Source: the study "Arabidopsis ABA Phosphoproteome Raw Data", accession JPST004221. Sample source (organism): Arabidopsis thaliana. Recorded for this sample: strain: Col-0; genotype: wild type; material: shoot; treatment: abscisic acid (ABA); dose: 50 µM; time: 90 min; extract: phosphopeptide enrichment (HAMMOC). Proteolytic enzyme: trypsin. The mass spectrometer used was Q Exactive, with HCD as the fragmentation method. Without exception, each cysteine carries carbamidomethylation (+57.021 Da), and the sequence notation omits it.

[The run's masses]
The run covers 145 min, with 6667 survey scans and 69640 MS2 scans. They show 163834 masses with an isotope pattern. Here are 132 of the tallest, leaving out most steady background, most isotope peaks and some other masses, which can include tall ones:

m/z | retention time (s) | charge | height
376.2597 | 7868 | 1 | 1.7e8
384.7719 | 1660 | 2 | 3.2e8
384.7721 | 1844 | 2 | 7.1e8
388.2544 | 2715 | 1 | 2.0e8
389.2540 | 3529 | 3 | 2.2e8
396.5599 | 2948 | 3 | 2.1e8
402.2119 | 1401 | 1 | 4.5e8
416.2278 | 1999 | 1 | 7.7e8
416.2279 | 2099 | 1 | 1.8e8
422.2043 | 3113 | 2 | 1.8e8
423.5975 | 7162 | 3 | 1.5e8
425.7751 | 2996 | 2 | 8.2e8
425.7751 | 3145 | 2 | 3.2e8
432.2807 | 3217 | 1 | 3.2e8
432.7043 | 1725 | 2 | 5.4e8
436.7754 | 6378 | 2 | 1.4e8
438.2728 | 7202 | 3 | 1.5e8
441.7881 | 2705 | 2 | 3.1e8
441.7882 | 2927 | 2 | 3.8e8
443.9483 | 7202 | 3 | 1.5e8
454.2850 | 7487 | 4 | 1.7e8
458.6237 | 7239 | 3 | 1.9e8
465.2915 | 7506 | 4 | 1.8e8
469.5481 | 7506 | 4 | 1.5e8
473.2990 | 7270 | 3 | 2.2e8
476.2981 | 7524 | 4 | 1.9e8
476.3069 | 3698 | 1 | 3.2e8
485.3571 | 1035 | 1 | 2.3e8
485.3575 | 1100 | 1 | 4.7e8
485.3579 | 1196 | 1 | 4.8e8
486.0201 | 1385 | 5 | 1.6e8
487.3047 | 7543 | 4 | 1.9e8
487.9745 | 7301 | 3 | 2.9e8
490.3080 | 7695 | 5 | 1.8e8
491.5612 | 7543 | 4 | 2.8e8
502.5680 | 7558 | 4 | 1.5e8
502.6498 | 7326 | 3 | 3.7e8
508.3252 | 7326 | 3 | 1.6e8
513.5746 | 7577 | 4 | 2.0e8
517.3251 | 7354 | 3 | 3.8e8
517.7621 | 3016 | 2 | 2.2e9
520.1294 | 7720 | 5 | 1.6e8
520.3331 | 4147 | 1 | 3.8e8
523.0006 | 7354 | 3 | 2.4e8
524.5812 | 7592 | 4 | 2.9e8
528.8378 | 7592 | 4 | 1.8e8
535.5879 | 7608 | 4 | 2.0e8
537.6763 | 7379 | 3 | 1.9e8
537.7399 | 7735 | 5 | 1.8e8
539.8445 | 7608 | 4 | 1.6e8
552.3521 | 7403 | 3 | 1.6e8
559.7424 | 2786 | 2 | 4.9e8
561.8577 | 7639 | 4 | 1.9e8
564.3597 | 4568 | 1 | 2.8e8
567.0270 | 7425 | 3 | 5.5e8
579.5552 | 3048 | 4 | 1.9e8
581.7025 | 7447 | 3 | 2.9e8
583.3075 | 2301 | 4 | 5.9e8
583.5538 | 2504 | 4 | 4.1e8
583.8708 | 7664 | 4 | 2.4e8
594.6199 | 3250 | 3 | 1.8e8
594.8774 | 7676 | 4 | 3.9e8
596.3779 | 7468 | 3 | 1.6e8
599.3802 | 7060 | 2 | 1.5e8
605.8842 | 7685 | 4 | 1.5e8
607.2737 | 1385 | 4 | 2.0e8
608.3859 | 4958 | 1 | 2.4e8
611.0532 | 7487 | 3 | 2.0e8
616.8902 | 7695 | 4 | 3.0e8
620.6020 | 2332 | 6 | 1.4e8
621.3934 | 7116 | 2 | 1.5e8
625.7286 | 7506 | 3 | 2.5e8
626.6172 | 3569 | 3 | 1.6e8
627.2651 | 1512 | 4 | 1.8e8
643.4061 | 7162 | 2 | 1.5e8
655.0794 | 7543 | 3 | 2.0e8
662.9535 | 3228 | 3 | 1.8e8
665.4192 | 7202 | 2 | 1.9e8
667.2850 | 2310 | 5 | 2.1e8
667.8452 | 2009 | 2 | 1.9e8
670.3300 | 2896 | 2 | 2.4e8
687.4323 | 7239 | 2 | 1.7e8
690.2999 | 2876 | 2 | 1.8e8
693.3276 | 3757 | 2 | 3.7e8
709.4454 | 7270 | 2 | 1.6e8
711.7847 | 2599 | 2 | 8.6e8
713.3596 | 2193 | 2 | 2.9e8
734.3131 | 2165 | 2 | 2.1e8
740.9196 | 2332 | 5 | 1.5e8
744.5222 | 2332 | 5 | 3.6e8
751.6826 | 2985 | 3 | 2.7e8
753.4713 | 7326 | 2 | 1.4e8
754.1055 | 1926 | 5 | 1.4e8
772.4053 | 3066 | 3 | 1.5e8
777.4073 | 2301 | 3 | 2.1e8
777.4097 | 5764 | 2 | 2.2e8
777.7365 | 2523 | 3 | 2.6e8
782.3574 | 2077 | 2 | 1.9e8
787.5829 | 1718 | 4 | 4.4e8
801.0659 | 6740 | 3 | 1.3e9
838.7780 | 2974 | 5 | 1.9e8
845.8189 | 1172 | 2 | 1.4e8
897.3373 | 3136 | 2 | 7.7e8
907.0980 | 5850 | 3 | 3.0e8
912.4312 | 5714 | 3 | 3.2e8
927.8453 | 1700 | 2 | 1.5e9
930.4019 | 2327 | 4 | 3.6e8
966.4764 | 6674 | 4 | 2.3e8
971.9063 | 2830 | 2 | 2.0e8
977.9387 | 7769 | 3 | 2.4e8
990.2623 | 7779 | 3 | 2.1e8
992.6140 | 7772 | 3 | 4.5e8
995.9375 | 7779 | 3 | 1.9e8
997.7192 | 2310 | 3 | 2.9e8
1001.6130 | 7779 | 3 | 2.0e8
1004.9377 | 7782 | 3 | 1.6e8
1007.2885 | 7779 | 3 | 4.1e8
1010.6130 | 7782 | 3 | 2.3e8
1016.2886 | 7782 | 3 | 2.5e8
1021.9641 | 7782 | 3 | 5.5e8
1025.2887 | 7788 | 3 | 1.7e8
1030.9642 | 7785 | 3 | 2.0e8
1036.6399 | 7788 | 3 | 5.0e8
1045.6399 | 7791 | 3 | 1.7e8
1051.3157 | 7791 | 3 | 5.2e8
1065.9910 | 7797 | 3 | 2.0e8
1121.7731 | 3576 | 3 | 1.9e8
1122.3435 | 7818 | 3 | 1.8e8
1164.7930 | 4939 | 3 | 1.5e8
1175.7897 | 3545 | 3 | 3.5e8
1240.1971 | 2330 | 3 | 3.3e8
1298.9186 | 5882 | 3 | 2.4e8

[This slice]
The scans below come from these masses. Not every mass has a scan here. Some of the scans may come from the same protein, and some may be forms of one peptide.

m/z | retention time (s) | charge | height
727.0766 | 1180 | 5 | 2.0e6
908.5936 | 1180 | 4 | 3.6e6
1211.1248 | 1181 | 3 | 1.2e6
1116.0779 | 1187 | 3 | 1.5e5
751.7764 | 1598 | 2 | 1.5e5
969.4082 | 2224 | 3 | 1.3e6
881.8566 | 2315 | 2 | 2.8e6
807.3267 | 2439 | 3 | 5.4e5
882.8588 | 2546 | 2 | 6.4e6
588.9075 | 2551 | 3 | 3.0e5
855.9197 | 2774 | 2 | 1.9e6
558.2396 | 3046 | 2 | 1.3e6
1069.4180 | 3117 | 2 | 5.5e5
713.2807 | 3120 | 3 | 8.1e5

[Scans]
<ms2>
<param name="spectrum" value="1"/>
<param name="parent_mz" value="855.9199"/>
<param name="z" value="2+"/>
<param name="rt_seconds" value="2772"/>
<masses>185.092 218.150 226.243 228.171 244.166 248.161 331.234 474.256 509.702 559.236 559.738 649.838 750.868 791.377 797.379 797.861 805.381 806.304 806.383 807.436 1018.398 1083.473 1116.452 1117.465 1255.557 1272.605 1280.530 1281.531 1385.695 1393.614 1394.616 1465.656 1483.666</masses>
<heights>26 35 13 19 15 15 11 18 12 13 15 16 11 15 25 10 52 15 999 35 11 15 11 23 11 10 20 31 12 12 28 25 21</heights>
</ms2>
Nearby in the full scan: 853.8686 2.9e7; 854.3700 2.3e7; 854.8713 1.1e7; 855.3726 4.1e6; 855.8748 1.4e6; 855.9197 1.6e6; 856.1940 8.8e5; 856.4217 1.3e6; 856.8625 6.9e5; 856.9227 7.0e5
Assignments:
* 244.166 = y2 +PK
* 1083.473 = y11
* 1255.557 = y13 +TA
* 1483.666 = y15 +LD
* 806.383 = y16^2 +K
* 228.171 = b2 +VK
* 1272.605 = y14-H3PO4
* 1385.695 = y15-H3PO4
* 1465.656 = y15-H2O
* 797.379 = y16-H2O^2
Assignment: VKLDTASDSGAAIAS[Phospho]PK
Assignment confidence: medium
Runners-up: VKLDTASDS[Phospho]GAAIASPK (very low); VKLDTAS[Phospho]DSGAAIASPK (very low)
Source protein: Zinc finger CCCH domain-containing protein 41 (At3g27700, Q9LVX1)

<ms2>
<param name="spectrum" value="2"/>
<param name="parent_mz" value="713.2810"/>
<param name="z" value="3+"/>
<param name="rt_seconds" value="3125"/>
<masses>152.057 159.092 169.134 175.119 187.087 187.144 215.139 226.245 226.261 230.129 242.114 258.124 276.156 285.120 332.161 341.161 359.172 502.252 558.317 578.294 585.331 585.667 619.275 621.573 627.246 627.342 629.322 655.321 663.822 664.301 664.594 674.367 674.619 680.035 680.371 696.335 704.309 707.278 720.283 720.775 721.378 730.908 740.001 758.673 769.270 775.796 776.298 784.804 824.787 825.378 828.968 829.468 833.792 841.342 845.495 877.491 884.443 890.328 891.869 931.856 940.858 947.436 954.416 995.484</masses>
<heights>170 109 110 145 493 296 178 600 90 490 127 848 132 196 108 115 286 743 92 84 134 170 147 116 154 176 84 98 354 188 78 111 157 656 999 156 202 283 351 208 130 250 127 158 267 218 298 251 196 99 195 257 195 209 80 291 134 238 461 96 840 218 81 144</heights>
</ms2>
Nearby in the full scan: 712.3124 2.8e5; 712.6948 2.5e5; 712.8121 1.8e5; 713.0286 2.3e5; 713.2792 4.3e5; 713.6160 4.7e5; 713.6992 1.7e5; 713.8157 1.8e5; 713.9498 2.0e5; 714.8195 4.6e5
Assignments:
* 276.156 = y2 +EK
* 502.252 = y4 +PE
* 696.335 = y6 +GH
* 825.378 = y7 +E
* 954.416 = y8 +E
* 769.270 = y13^2
* 833.792 = y14^2 +E
* 890.328 = y15^2 +L
* 940.858 = y16^2 +T
* 258.124 = b2 +AW
* 359.172 = b3 +T
* 627.246 = y11-H3PO4^2
* 720.283 = y13-H3PO4^2
* 784.804 = y14-H3PO4^2
* 824.787 = y14-H2O^2
* 841.342 = y15-H3PO4^2
* 891.869 = y16-H3PO4^2
* 341.161 = b3-H2O
* 230.129 = a2
* 707.278 = p-H2O^3
* 187.144 = int. TL-CO
* 215.139 = int. TL
* 159.092 = imm. W
Assignment: AWTLEGES[Phospho]DDEEGHPEEK
Assignment confidence: high
Runners-up: nothing close
Source protein: DEAD-box ATP-dependent RNA helicase 42 (RH42, Q8H0U8)

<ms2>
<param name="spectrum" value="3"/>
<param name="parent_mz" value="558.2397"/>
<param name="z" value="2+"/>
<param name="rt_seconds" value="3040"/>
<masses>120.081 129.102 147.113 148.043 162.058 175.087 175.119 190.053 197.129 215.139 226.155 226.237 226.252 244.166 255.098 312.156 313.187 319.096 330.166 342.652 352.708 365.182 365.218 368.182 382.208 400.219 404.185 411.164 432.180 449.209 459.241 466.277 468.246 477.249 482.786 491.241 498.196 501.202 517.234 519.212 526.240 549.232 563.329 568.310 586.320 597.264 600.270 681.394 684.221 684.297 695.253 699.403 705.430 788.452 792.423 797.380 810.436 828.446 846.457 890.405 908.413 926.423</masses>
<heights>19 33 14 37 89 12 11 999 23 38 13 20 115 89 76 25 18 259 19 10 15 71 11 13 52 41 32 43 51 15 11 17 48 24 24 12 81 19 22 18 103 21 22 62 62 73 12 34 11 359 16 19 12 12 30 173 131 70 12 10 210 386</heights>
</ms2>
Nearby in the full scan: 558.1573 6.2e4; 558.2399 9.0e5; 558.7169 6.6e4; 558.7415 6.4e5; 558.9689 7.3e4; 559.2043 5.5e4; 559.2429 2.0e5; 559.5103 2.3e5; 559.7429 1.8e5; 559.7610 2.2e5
Assignments:
* 147.113 = y1 +K
* 244.166 = y2 +P
* 411.164 = y3 +S[Phospho]
* 498.196 = y4 +S
* 597.264 = y5 +V
* 684.297 = y6 +S
* 342.652 = y6^2
* 797.380 = y7 +L
* 926.423 = y8 +E
* 190.053 = b1 +[Acetyl]-M[Oxidation]
* 319.096 = b2 +E
* 432.180 = b3 +L
* 519.212 = b4 +S
* 129.102 = y1-H2O
* 226.155 = y2-H2O
* 313.187 = y3-H3PO4
* 400.219 = y4-H3PO4
* 586.320 = y6-H3PO4
* 699.403 = y7-H3PO4
* 828.446 = y8-H3PO4
* 908.413 = y8-H2O
* 255.098 = b2-CH4SO
* 368.182 = b3-CH4SO
* 501.202 = b4-H2O
* 600.270 = b5-H2O
* 162.058 = a1
* 404.185 = a3
* 526.240 = p-CH4SO^2
* 549.232 = p-H2O^2
* 312.156 = int. ELS-H2O
* 330.166 = int. ELS
Assignment: [Acetyl]-M[Oxidation]ELSVSS[Phospho]PK
Assignment confidence: high
Runners-up: nothing close
Source protein: Zinc finger CCCH domain-containing protein 41 (At3g27700, Q9LVX1)

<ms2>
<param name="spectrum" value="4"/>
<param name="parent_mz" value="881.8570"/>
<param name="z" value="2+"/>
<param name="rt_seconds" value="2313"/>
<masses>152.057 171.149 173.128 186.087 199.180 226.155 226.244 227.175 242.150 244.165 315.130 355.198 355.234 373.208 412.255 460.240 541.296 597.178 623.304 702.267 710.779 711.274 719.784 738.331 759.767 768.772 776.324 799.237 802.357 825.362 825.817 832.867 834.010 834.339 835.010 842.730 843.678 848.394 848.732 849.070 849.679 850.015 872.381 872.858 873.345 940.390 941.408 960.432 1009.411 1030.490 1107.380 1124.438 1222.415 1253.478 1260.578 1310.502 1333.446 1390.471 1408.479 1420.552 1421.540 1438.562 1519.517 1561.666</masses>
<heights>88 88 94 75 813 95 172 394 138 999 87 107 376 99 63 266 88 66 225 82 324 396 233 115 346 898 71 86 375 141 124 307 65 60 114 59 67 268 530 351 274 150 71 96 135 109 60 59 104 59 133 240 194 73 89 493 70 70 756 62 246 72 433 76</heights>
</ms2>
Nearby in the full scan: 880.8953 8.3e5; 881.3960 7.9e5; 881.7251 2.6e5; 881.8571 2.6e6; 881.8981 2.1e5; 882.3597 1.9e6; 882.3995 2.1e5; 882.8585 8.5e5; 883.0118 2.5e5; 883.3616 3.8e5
Assignments:
* 244.165 = y2 +PK
* 373.208 = y3 +E
* 460.240 = y4 +S
* 623.304 = y5 +Y
* 738.331 = y6 +D
* 825.362 = y7 +S
* 940.390 = y8 +D
* 1107.380 = y9 +S[Phospho]
* 1222.415 = y10 +D
* 1408.479 = y12 +GE
* 768.772 = y13^2 +Q
* 227.175 = b2 +II
* 355.234 = b3 +Q
* 412.255 = b4 +G
* 541.296 = b5 +E
* 226.155 = y2-H2O
* 355.198 = y3-H2O
* 1009.411 = y9-H3PO4
* 1124.438 = y10-H3PO4
* 1253.478 = y11-H3PO4
* 1333.446 = y11-H2O
* 1310.502 = y12-H3PO4
* 1390.471 = y12-H2O
* 1438.562 = y13-H3PO4
* 1519.517 = y13-NH3
* 719.784 = y13-H3PO4^2
* 759.767 = y13-H2O^2
* 776.324 = y14-H3PO4^2
* 199.180 = a2
* 832.867 = p-H3PO4^2
* 872.858 = p-H2O^2
* 873.345 = p-NH3^2
* 186.087 = int. QG
* 242.150 = int. IQ
* 315.130 = int. QGE
Assignment: IIQGEDS[Phospho]DSDYSEPK
Assignment confidence: high
Runners-up: nothing close
Source protein: DEAD-box ATP-dependent RNA helicase 42 (RH42, Q8H0U8) (or a close relative)

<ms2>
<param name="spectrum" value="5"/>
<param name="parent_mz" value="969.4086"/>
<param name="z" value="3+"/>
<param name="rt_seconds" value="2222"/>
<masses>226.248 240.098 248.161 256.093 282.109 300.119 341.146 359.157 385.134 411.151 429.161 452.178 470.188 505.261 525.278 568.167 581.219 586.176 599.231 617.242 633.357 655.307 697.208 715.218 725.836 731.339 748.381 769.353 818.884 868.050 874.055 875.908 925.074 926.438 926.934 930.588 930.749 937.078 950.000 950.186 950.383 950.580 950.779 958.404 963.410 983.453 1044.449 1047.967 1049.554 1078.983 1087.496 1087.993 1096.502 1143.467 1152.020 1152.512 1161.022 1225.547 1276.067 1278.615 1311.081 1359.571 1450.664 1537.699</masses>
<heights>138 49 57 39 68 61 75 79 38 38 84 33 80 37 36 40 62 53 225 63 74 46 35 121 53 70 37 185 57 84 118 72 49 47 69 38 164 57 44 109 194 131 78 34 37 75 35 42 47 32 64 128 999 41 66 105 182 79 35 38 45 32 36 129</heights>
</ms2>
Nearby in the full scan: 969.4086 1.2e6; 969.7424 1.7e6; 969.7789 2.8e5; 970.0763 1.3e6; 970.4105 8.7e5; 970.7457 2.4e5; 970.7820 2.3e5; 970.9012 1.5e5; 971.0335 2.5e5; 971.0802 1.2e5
Assignments:
* 248.161 = y2 +TK
* 505.261 = y4 +QE
* 633.357 = y5 +K
* 748.381 = y6 +D
* 1049.554 = y9 +STL
* 525.278 = y9^2
* 1278.615 = y11 +ND
* 1450.664 = y13 +GD
* 725.836 = y13^2
* 1537.699 = y14 +S
* 769.353 = y14^2
* 818.884 = y15^2 +V
* 875.908 = y16^2 +N
* 926.438 = y17^2 +T
* 983.453 = y18^2 +N
* 1047.967 = y19^2 +E
* 1096.502 = y20^2 +P
* 1161.022 = y21^2 +E
* 1225.547 = y22^2 +E
* 1276.067 = y23^2 +T
* 1359.571 = y24^2 +S[Phospho]
* 586.176 = b5
* 715.218 = b6 +E
* 1087.496 = y20-H2O^2
* 1087.993 = y20-NH3^2
* 1152.020 = y21-H2O^2
* 359.157 = b4-H3PO4
* 568.167 = b5-H2O
* 617.242 = b6-H3PO4
* 697.208 = b6-H2O
* 963.410 = p-H2O^3
* 341.146 = int. PEN
* 470.188 = int. EPEN
* 655.307 = int. PENTNV
* 926.934 = y17^2 13C
* 1152.512 = y21-H2O^2 13C
Assignment: TSS[Phospho]TEEPENTNVSGDNDSTLDKQETK
Assignment confidence: low
Runners-up: TS[Phospho]STEEPENTNVSGDNDSTLDKQETK (very low); T[Phospho]SSTEEPENTNVSGDNDSTLDKQETK (very low)
Source protein: Zinc finger CCCH domain-containing protein 41 (At3g27700, Q9LVX1)

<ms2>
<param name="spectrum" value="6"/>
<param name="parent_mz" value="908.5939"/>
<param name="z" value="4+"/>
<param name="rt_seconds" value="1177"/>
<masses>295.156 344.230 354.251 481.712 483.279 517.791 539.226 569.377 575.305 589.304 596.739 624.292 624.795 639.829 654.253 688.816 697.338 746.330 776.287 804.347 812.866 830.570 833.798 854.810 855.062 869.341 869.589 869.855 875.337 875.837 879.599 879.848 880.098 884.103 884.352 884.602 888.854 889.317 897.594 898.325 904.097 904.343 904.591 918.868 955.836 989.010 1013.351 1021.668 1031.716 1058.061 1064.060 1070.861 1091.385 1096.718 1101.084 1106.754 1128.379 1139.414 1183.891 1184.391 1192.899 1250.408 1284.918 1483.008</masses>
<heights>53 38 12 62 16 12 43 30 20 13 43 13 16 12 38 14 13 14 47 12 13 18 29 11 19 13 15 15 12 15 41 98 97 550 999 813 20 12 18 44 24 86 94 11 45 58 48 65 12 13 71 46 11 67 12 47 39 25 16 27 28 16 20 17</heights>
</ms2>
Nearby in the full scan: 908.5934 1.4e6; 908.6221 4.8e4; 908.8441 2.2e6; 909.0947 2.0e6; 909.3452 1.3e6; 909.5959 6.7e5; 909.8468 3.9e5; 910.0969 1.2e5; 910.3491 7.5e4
Assignments:
* 589.304 = y4
* 295.156 = y4^2
* 481.712 = y7^2 +EED
* 539.226 = y8^2 +D
* 596.739 = y9^2 +D
* 654.253 = y10^2 +D
* 776.287 = y12^2 +ED
* 833.798 = y13^2 +D
* 898.325 = y14^2 +E
* 955.836 = y15^2 +D
* 1013.351 = y16^2 +D
* 1070.861 = y17^2 +D
* 1128.379 = y18^2 +D
* 1192.899 = y19^2 +E
* 1250.408 = y20^2 +D
* 1021.668 = y25^3
* 1096.718 = y27^3 +PK
* 1139.414 = y28^3 +K
* 854.810 = y28^4
* 344.230 = b3 +SKK
* 569.377 = b5 +PK
* 483.279 = b9^2
* 624.292 = b11^2 +S[Phospho]D
* 688.816 = b12^2 +E
* 746.330 = b13^2 +D
* 918.868 = b16^2 +DDD
* 889.317 = y14-H2O^2
* 1183.891 = y19-H2O^2
* 1184.391 = y19-NH3^2
* 1284.918 = y21-H3PO4^2
* 1483.008 = y25-H3PO4^2
* 517.791 = b10-H3PO4^2
* 575.305 = b11-H3PO4^2
* 639.829 = b12-H3PO4^2
* 697.338 = b13-H3PO4^2
* 884.103 = p-H3PO4^4
* 904.097 = p-H2O^4
* 904.343 = p-NH3^4
* 354.251 = int. KKP
* 624.795 = b11^2 13C
* 855.062 = y28^4 13C
* 884.352 = p-H3PO4^4 13C
* 884.602 = p-H3PO4^4 13C2
* 904.591 = p-NH3^4 13C
Assignment: SKKPKPGNQS[Phospho]DEDDDDEDEDDDDEEDERER
Assignment confidence: high
Runners-up: nothing close
Source protein: Protein PAM68, chloroplastic (PAM68, O49668)

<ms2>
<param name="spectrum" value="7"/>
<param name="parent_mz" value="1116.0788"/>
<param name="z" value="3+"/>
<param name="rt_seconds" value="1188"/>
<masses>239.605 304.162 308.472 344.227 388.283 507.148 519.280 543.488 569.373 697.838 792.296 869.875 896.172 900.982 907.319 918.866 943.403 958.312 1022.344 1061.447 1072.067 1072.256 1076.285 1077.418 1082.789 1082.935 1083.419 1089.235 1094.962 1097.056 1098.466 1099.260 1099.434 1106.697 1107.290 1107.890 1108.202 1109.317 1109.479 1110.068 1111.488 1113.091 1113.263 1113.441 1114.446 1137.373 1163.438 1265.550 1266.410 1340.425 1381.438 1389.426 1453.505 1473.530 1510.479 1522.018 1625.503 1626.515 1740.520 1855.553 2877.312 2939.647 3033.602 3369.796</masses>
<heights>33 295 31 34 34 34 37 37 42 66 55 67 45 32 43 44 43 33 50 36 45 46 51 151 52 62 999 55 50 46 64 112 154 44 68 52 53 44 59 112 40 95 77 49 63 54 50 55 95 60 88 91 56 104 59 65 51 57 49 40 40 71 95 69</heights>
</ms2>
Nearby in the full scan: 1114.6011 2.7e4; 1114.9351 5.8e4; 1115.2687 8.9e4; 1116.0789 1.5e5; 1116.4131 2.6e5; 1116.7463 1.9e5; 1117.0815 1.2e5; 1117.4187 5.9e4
Compared with scan 6, this peptide measures about 285.13 Da lighter. The peaks in common include that scan's b3, b5 and b16^2.
Assignments:
* 304.162 = y2 +ER
* 792.296 = y6
* 907.319 = y7 +D
* 1022.344 = y8 +D
* 1137.373 = y9 +D
* 1266.410 = y10 +E
* 1381.438 = y11 +D
* 1510.479 = y12 +E
* 1625.503 = y13 +D
* 1740.520 = y14 +D
* 1855.553 = y15 +D
* 1389.426 = y23^2
* 344.227 = b3 +SKK
* 569.373 = b5 +PK
* 918.866 = b16^2
* 1522.018 = b26^2
* 1340.425 = y23-H3PO4^2
* 869.875 = b16-H3PO4^2
* 1083.419 = p-H3PO4^3
* 1110.068 = p-H2O^3
* 1626.515 = y13 13C
Assignment: SKKPKPGNQS[Phospho]DEDDDDEDEDDDDEEDER
Assignment confidence: fairly high
Runners-up: nothing close
Source protein: Protein PAM68, chloroplastic (PAM68, O49668)

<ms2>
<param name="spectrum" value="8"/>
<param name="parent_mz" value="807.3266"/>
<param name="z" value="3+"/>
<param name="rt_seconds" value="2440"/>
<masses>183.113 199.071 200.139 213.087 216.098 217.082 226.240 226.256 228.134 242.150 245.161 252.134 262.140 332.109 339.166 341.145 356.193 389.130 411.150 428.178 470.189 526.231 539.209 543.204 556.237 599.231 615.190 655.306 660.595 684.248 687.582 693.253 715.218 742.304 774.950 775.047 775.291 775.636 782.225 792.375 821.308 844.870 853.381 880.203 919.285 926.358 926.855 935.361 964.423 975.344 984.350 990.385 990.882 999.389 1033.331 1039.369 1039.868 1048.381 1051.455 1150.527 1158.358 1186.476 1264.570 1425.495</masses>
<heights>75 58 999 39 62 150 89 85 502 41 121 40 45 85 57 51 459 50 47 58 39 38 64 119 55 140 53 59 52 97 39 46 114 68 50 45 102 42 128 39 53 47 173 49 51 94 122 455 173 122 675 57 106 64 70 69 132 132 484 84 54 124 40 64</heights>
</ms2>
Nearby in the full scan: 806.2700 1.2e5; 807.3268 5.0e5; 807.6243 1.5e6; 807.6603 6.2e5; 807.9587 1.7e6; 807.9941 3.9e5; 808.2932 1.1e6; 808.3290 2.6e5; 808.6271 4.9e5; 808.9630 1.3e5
Assignments:
* 262.140 = y2 +DK
* 792.375 = y7
* 964.423 = y9 +GD
* 1051.455 = y10 +S
* 526.231 = y10^2
* 1150.527 = y11 +V
* 1264.570 = y12 +N
* 853.381 = y16^2
* 715.218 = b6
* 844.870 = y16-NH3^2
Assignment: TS[Phospho]STEEPENTNVSGDNDSTLDK
Assignment confidence: very low
Runners-up: T[Phospho]SSTEEPENTNVSGDNDSTLDK (very low); TSS[Phospho]TEEPENTNVSGDNDSTLDK (very low); TSST[Phospho]EEPENTNVSGDNDSTLDK (very low)
Source protein: Zinc finger CCCH domain-containing protein 41 (At3g27700, Q9LVX1)

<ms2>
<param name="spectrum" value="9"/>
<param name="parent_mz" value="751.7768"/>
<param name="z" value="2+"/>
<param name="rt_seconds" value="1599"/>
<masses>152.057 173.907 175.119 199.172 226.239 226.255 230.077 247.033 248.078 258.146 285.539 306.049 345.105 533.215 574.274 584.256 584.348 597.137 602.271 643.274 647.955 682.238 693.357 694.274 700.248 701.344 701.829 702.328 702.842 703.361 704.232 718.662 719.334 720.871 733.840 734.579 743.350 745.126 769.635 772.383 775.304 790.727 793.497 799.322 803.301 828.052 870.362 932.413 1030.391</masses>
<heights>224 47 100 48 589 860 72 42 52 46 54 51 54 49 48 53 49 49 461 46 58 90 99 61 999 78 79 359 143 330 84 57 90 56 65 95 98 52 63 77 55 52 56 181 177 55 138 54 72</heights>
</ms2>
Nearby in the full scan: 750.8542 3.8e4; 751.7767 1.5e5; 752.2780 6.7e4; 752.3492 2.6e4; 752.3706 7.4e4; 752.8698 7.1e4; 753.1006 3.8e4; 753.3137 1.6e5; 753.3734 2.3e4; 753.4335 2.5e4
Assignments:
* 175.119 = y1 +R
* 700.248 = y5
* 799.322 = y6 +V
* 870.362 = y7 +A
* 1030.391 = y8 +C
* 230.077 = b2 +ND
* 345.105 = b3 +D
* 704.232 = b6 +QCA
* 803.301 = b7 +V
* 602.271 = y5-H3PO4
* 682.238 = y5-H2O
* 701.344 = y6-H3PO4
* 772.383 = y7-H3PO4
* 932.413 = y8-H3PO4
* 775.304 = a7
Assignment: NDDQCAVPTCS[Phospho]R
Assignment confidence: fairly high
Runners-up: NDDQCAVPT[Phospho]CSR (very low)
Source protein: Uncharacterized protein (C24_LOCUS26756, A0A5S9YIJ5)

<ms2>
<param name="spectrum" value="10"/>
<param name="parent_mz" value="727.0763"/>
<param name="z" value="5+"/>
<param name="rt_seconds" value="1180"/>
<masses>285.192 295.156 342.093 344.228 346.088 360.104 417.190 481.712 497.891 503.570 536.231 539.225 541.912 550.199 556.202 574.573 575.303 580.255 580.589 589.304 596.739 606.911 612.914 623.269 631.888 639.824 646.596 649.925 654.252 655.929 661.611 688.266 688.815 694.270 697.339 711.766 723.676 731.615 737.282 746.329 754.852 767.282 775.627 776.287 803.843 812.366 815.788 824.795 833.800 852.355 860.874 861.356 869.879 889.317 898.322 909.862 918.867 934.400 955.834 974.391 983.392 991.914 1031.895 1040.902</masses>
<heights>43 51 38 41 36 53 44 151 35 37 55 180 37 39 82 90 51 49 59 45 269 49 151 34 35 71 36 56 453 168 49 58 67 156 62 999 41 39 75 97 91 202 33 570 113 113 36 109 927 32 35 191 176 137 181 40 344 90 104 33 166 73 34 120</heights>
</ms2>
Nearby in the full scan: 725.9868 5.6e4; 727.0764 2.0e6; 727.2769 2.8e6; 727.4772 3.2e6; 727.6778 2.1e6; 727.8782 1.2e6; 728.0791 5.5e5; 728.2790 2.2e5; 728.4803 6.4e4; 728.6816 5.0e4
Same neutral mass as scan 6, at another charge and at about the same time. Recurring here: scan 6's y7^2, y8^2, y9^2, y10^2, y12^2, y13^2, y14^2 and y15^2.
Assignments:
* 589.304 = y4
* 295.156 = y4^2
* 417.190 = y6^2 +ED
* 481.712 = y7^2 +E
* 539.225 = y8^2 +D
* 596.739 = y9^2 +D
* 654.252 = y10^2 +D
* 711.766 = y11^2 +D
* 776.287 = y12^2 +E
* 833.800 = y13^2 +D
* 556.202 = y13^3
* 898.322 = y14^2 +E
* 955.834 = y15^2 +D
* 344.228 = b3 +SKK
* 285.192 = b5^2 +PK
* 688.815 = b12^2
* 746.329 = b13^2 +D
* 497.891 = b13^3
* 803.843 = b14^2 +D
* 536.231 = b14^3
* 861.356 = b15^2 +D
* 574.573 = b15^3
* 918.867 = b16^2 +D
* 612.914 = b16^3
* 983.392 = b17^2 +E
* 655.929 = b17^3
* 1040.902 = b18^2 +D
* 694.270 = b18^3
* 737.282 = b19^3 +E
* 775.627 = b20^3 +D
* 767.282 = y12-H2O^2
* 824.795 = y13-H2O^2
* 889.317 = y14-H2O^2
* 575.303 = b11-H3PO4^2
* 639.824 = b12-H3PO4^2
* 697.339 = b13-H3PO4^2
* 754.852 = b14-H3PO4^2
* 812.366 = b15-H3PO4^2
* 852.355 = b15-H2O^2
* 869.879 = b16-H3PO4^2
* 909.862 = b16-H2O^2
* 934.400 = b17-H3PO4^2
* 974.391 = b17-H2O^2
* 991.914 = b18-H3PO4^2
* 1031.895 = b18-H2O^2
* 723.676 = p-NH3^5
* 342.093 = int. DED-H2O
* 346.088 = int. DDD
* 360.104 = int. DED
Assignment: SKKPKPGNQS[Phospho]DEDDDDEDEDDDDEEDERER
Assignment confidence: fairly high
Runners-up: S[Phospho]KKPKPGNQSDEDDDDEDEDDDDEEDERER (very low)
Source protein: Protein PAM68, chloroplastic (PAM68, O49668)

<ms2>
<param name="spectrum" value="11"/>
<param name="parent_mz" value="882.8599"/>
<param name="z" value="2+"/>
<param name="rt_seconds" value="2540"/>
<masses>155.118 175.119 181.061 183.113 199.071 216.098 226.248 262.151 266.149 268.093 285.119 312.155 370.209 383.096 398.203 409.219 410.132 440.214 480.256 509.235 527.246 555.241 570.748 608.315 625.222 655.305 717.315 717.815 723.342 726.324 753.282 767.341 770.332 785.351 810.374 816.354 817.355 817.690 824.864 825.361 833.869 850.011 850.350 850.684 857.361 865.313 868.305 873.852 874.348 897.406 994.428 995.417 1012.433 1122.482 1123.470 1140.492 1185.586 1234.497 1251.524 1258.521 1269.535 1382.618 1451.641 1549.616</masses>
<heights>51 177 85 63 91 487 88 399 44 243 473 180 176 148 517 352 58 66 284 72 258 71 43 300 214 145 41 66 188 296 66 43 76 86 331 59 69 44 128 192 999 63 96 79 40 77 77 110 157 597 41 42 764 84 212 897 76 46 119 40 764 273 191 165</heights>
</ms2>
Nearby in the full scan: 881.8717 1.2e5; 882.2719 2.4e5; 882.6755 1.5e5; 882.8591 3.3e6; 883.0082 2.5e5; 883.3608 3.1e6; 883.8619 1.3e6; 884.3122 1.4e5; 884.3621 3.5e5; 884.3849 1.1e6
Assignments:
* 175.119 = y1 +R
* 262.151 = y2 +S
* 409.219 = y3 +F
* 480.256 = y4 +A
* 608.315 = y5 +Q
* 723.342 = y6 +D
* 810.374 = y7 +S
* 897.406 = y8 +S
* 1012.433 = y9 +D
* 1140.492 = y10 +Q
* 570.748 = y10^2
* 1269.535 = y11 +E
* 1382.618 = y12 +L
* 1549.616 = y13 +S[Phospho]
* 216.098 = b2 +SQ
* 383.096 = b3 +S[Phospho]
* 625.222 = b5 +LE
* 753.282 = b6 +Q
* 868.305 = b7 +D
* 994.428 = y9-H2O
* 1122.482 = y10-H2O
* 1123.470 = y10-NH3
* 1251.524 = y11-H2O
* 1451.641 = y13-H3PO4
* 726.324 = y13-H3PO4^2
* 199.071 = b2-NH3
* 285.119 = b3-H3PO4
* 398.203 = b4-H3PO4
* 527.246 = b5-H3PO4
* 655.305 = b6-H3PO4
* 770.332 = b7-H3PO4
* 857.361 = b8-H3PO4
* 1258.521 = b12-H3PO4
* 833.869 = p-H3PO4^2
* 873.852 = p-H2O^2
* 874.348 = p-NH3^2
* 410.132 = int. S[Phospho]LE
Assignment: SQS[Phospho]LEQDSSDQAFSR
Assignment confidence: high
Runners-up: nothing close
Source protein: Zinc finger CCCH domain-containing protein 41 (At3g27700, Q9LVX1)

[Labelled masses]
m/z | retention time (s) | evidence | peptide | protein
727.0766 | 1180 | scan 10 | SKKPKPGNQS[Phospho]DEDDDDEDEDDDDEEDERER (site uncertain) | PAM68
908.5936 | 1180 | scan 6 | SKKPKPGNQS[Phospho]DEDDDDEDEDDDDEEDERER | PAM68
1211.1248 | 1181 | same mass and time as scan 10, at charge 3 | SKKPKPGNQS[Phospho]DEDDDDEDEDDDDEEDERER (site uncertain) | PAM68
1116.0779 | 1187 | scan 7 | SKKPKPGNQS[Phospho]DEDDDDEDEDDDDEEDER | PAM68
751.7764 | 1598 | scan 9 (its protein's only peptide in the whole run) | NDDQCAVPTCS[Phospho]R (site uncertain) | Uncharacterized protein (A0A5S9YIJ5) (rests on one peptide)
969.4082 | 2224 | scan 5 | TSS[Phospho]TEEPENTNVSGDNDSTLDKQETK (site uncertain) | At3g27700
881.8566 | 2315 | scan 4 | IIQGEDS[Phospho]DSDYSEPK | RH42 (or a close relative)
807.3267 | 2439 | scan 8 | TS[Phospho]STEEPENTNVSGDNDSTLDK (site uncertain) | At3g27700
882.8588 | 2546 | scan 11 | SQS[Phospho]LEQDSSDQAFSR | At3g27700
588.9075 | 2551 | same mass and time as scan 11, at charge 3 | SQS[Phospho]LEQDSSDQAFSR | At3g27700
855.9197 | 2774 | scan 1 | VKLDTASDSGAAIAS[Phospho]PK (site uncertain) | At3g27700
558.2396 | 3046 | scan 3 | [Acetyl]-M[Oxidation]ELSVSS[Phospho]PK | At3g27700
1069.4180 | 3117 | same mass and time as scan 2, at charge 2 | AWTLEGES[Phospho]DDEEGHPEEK | RH42
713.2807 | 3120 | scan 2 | AWTLEGES[Phospho]DDEEGHPEEK | RH42

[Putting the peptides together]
- Scans 1, 3, 5, 8 and 11: 5 peptides of Zinc finger CCCH domain-containing protein 41 (At3g27700, Q9LVX1). These scans cover residues 1-9, 48-62, 643-659 and 847-872 of its 908 residues.
- Scans 2 and 4: 2 peptides of DEAD-box ATP-dependent RNA helicase 42 (RH42, Q8H0U8). These scans cover residues 317-334 and 436-450 of its 1166 residues. 1 of the peptides could also come from a close relative.
- Scans 6, 7 and 10: 2 peptides of Protein PAM68, chloroplastic (PAM68, O49668). These scans cover residues 80-109 of its 214 residues.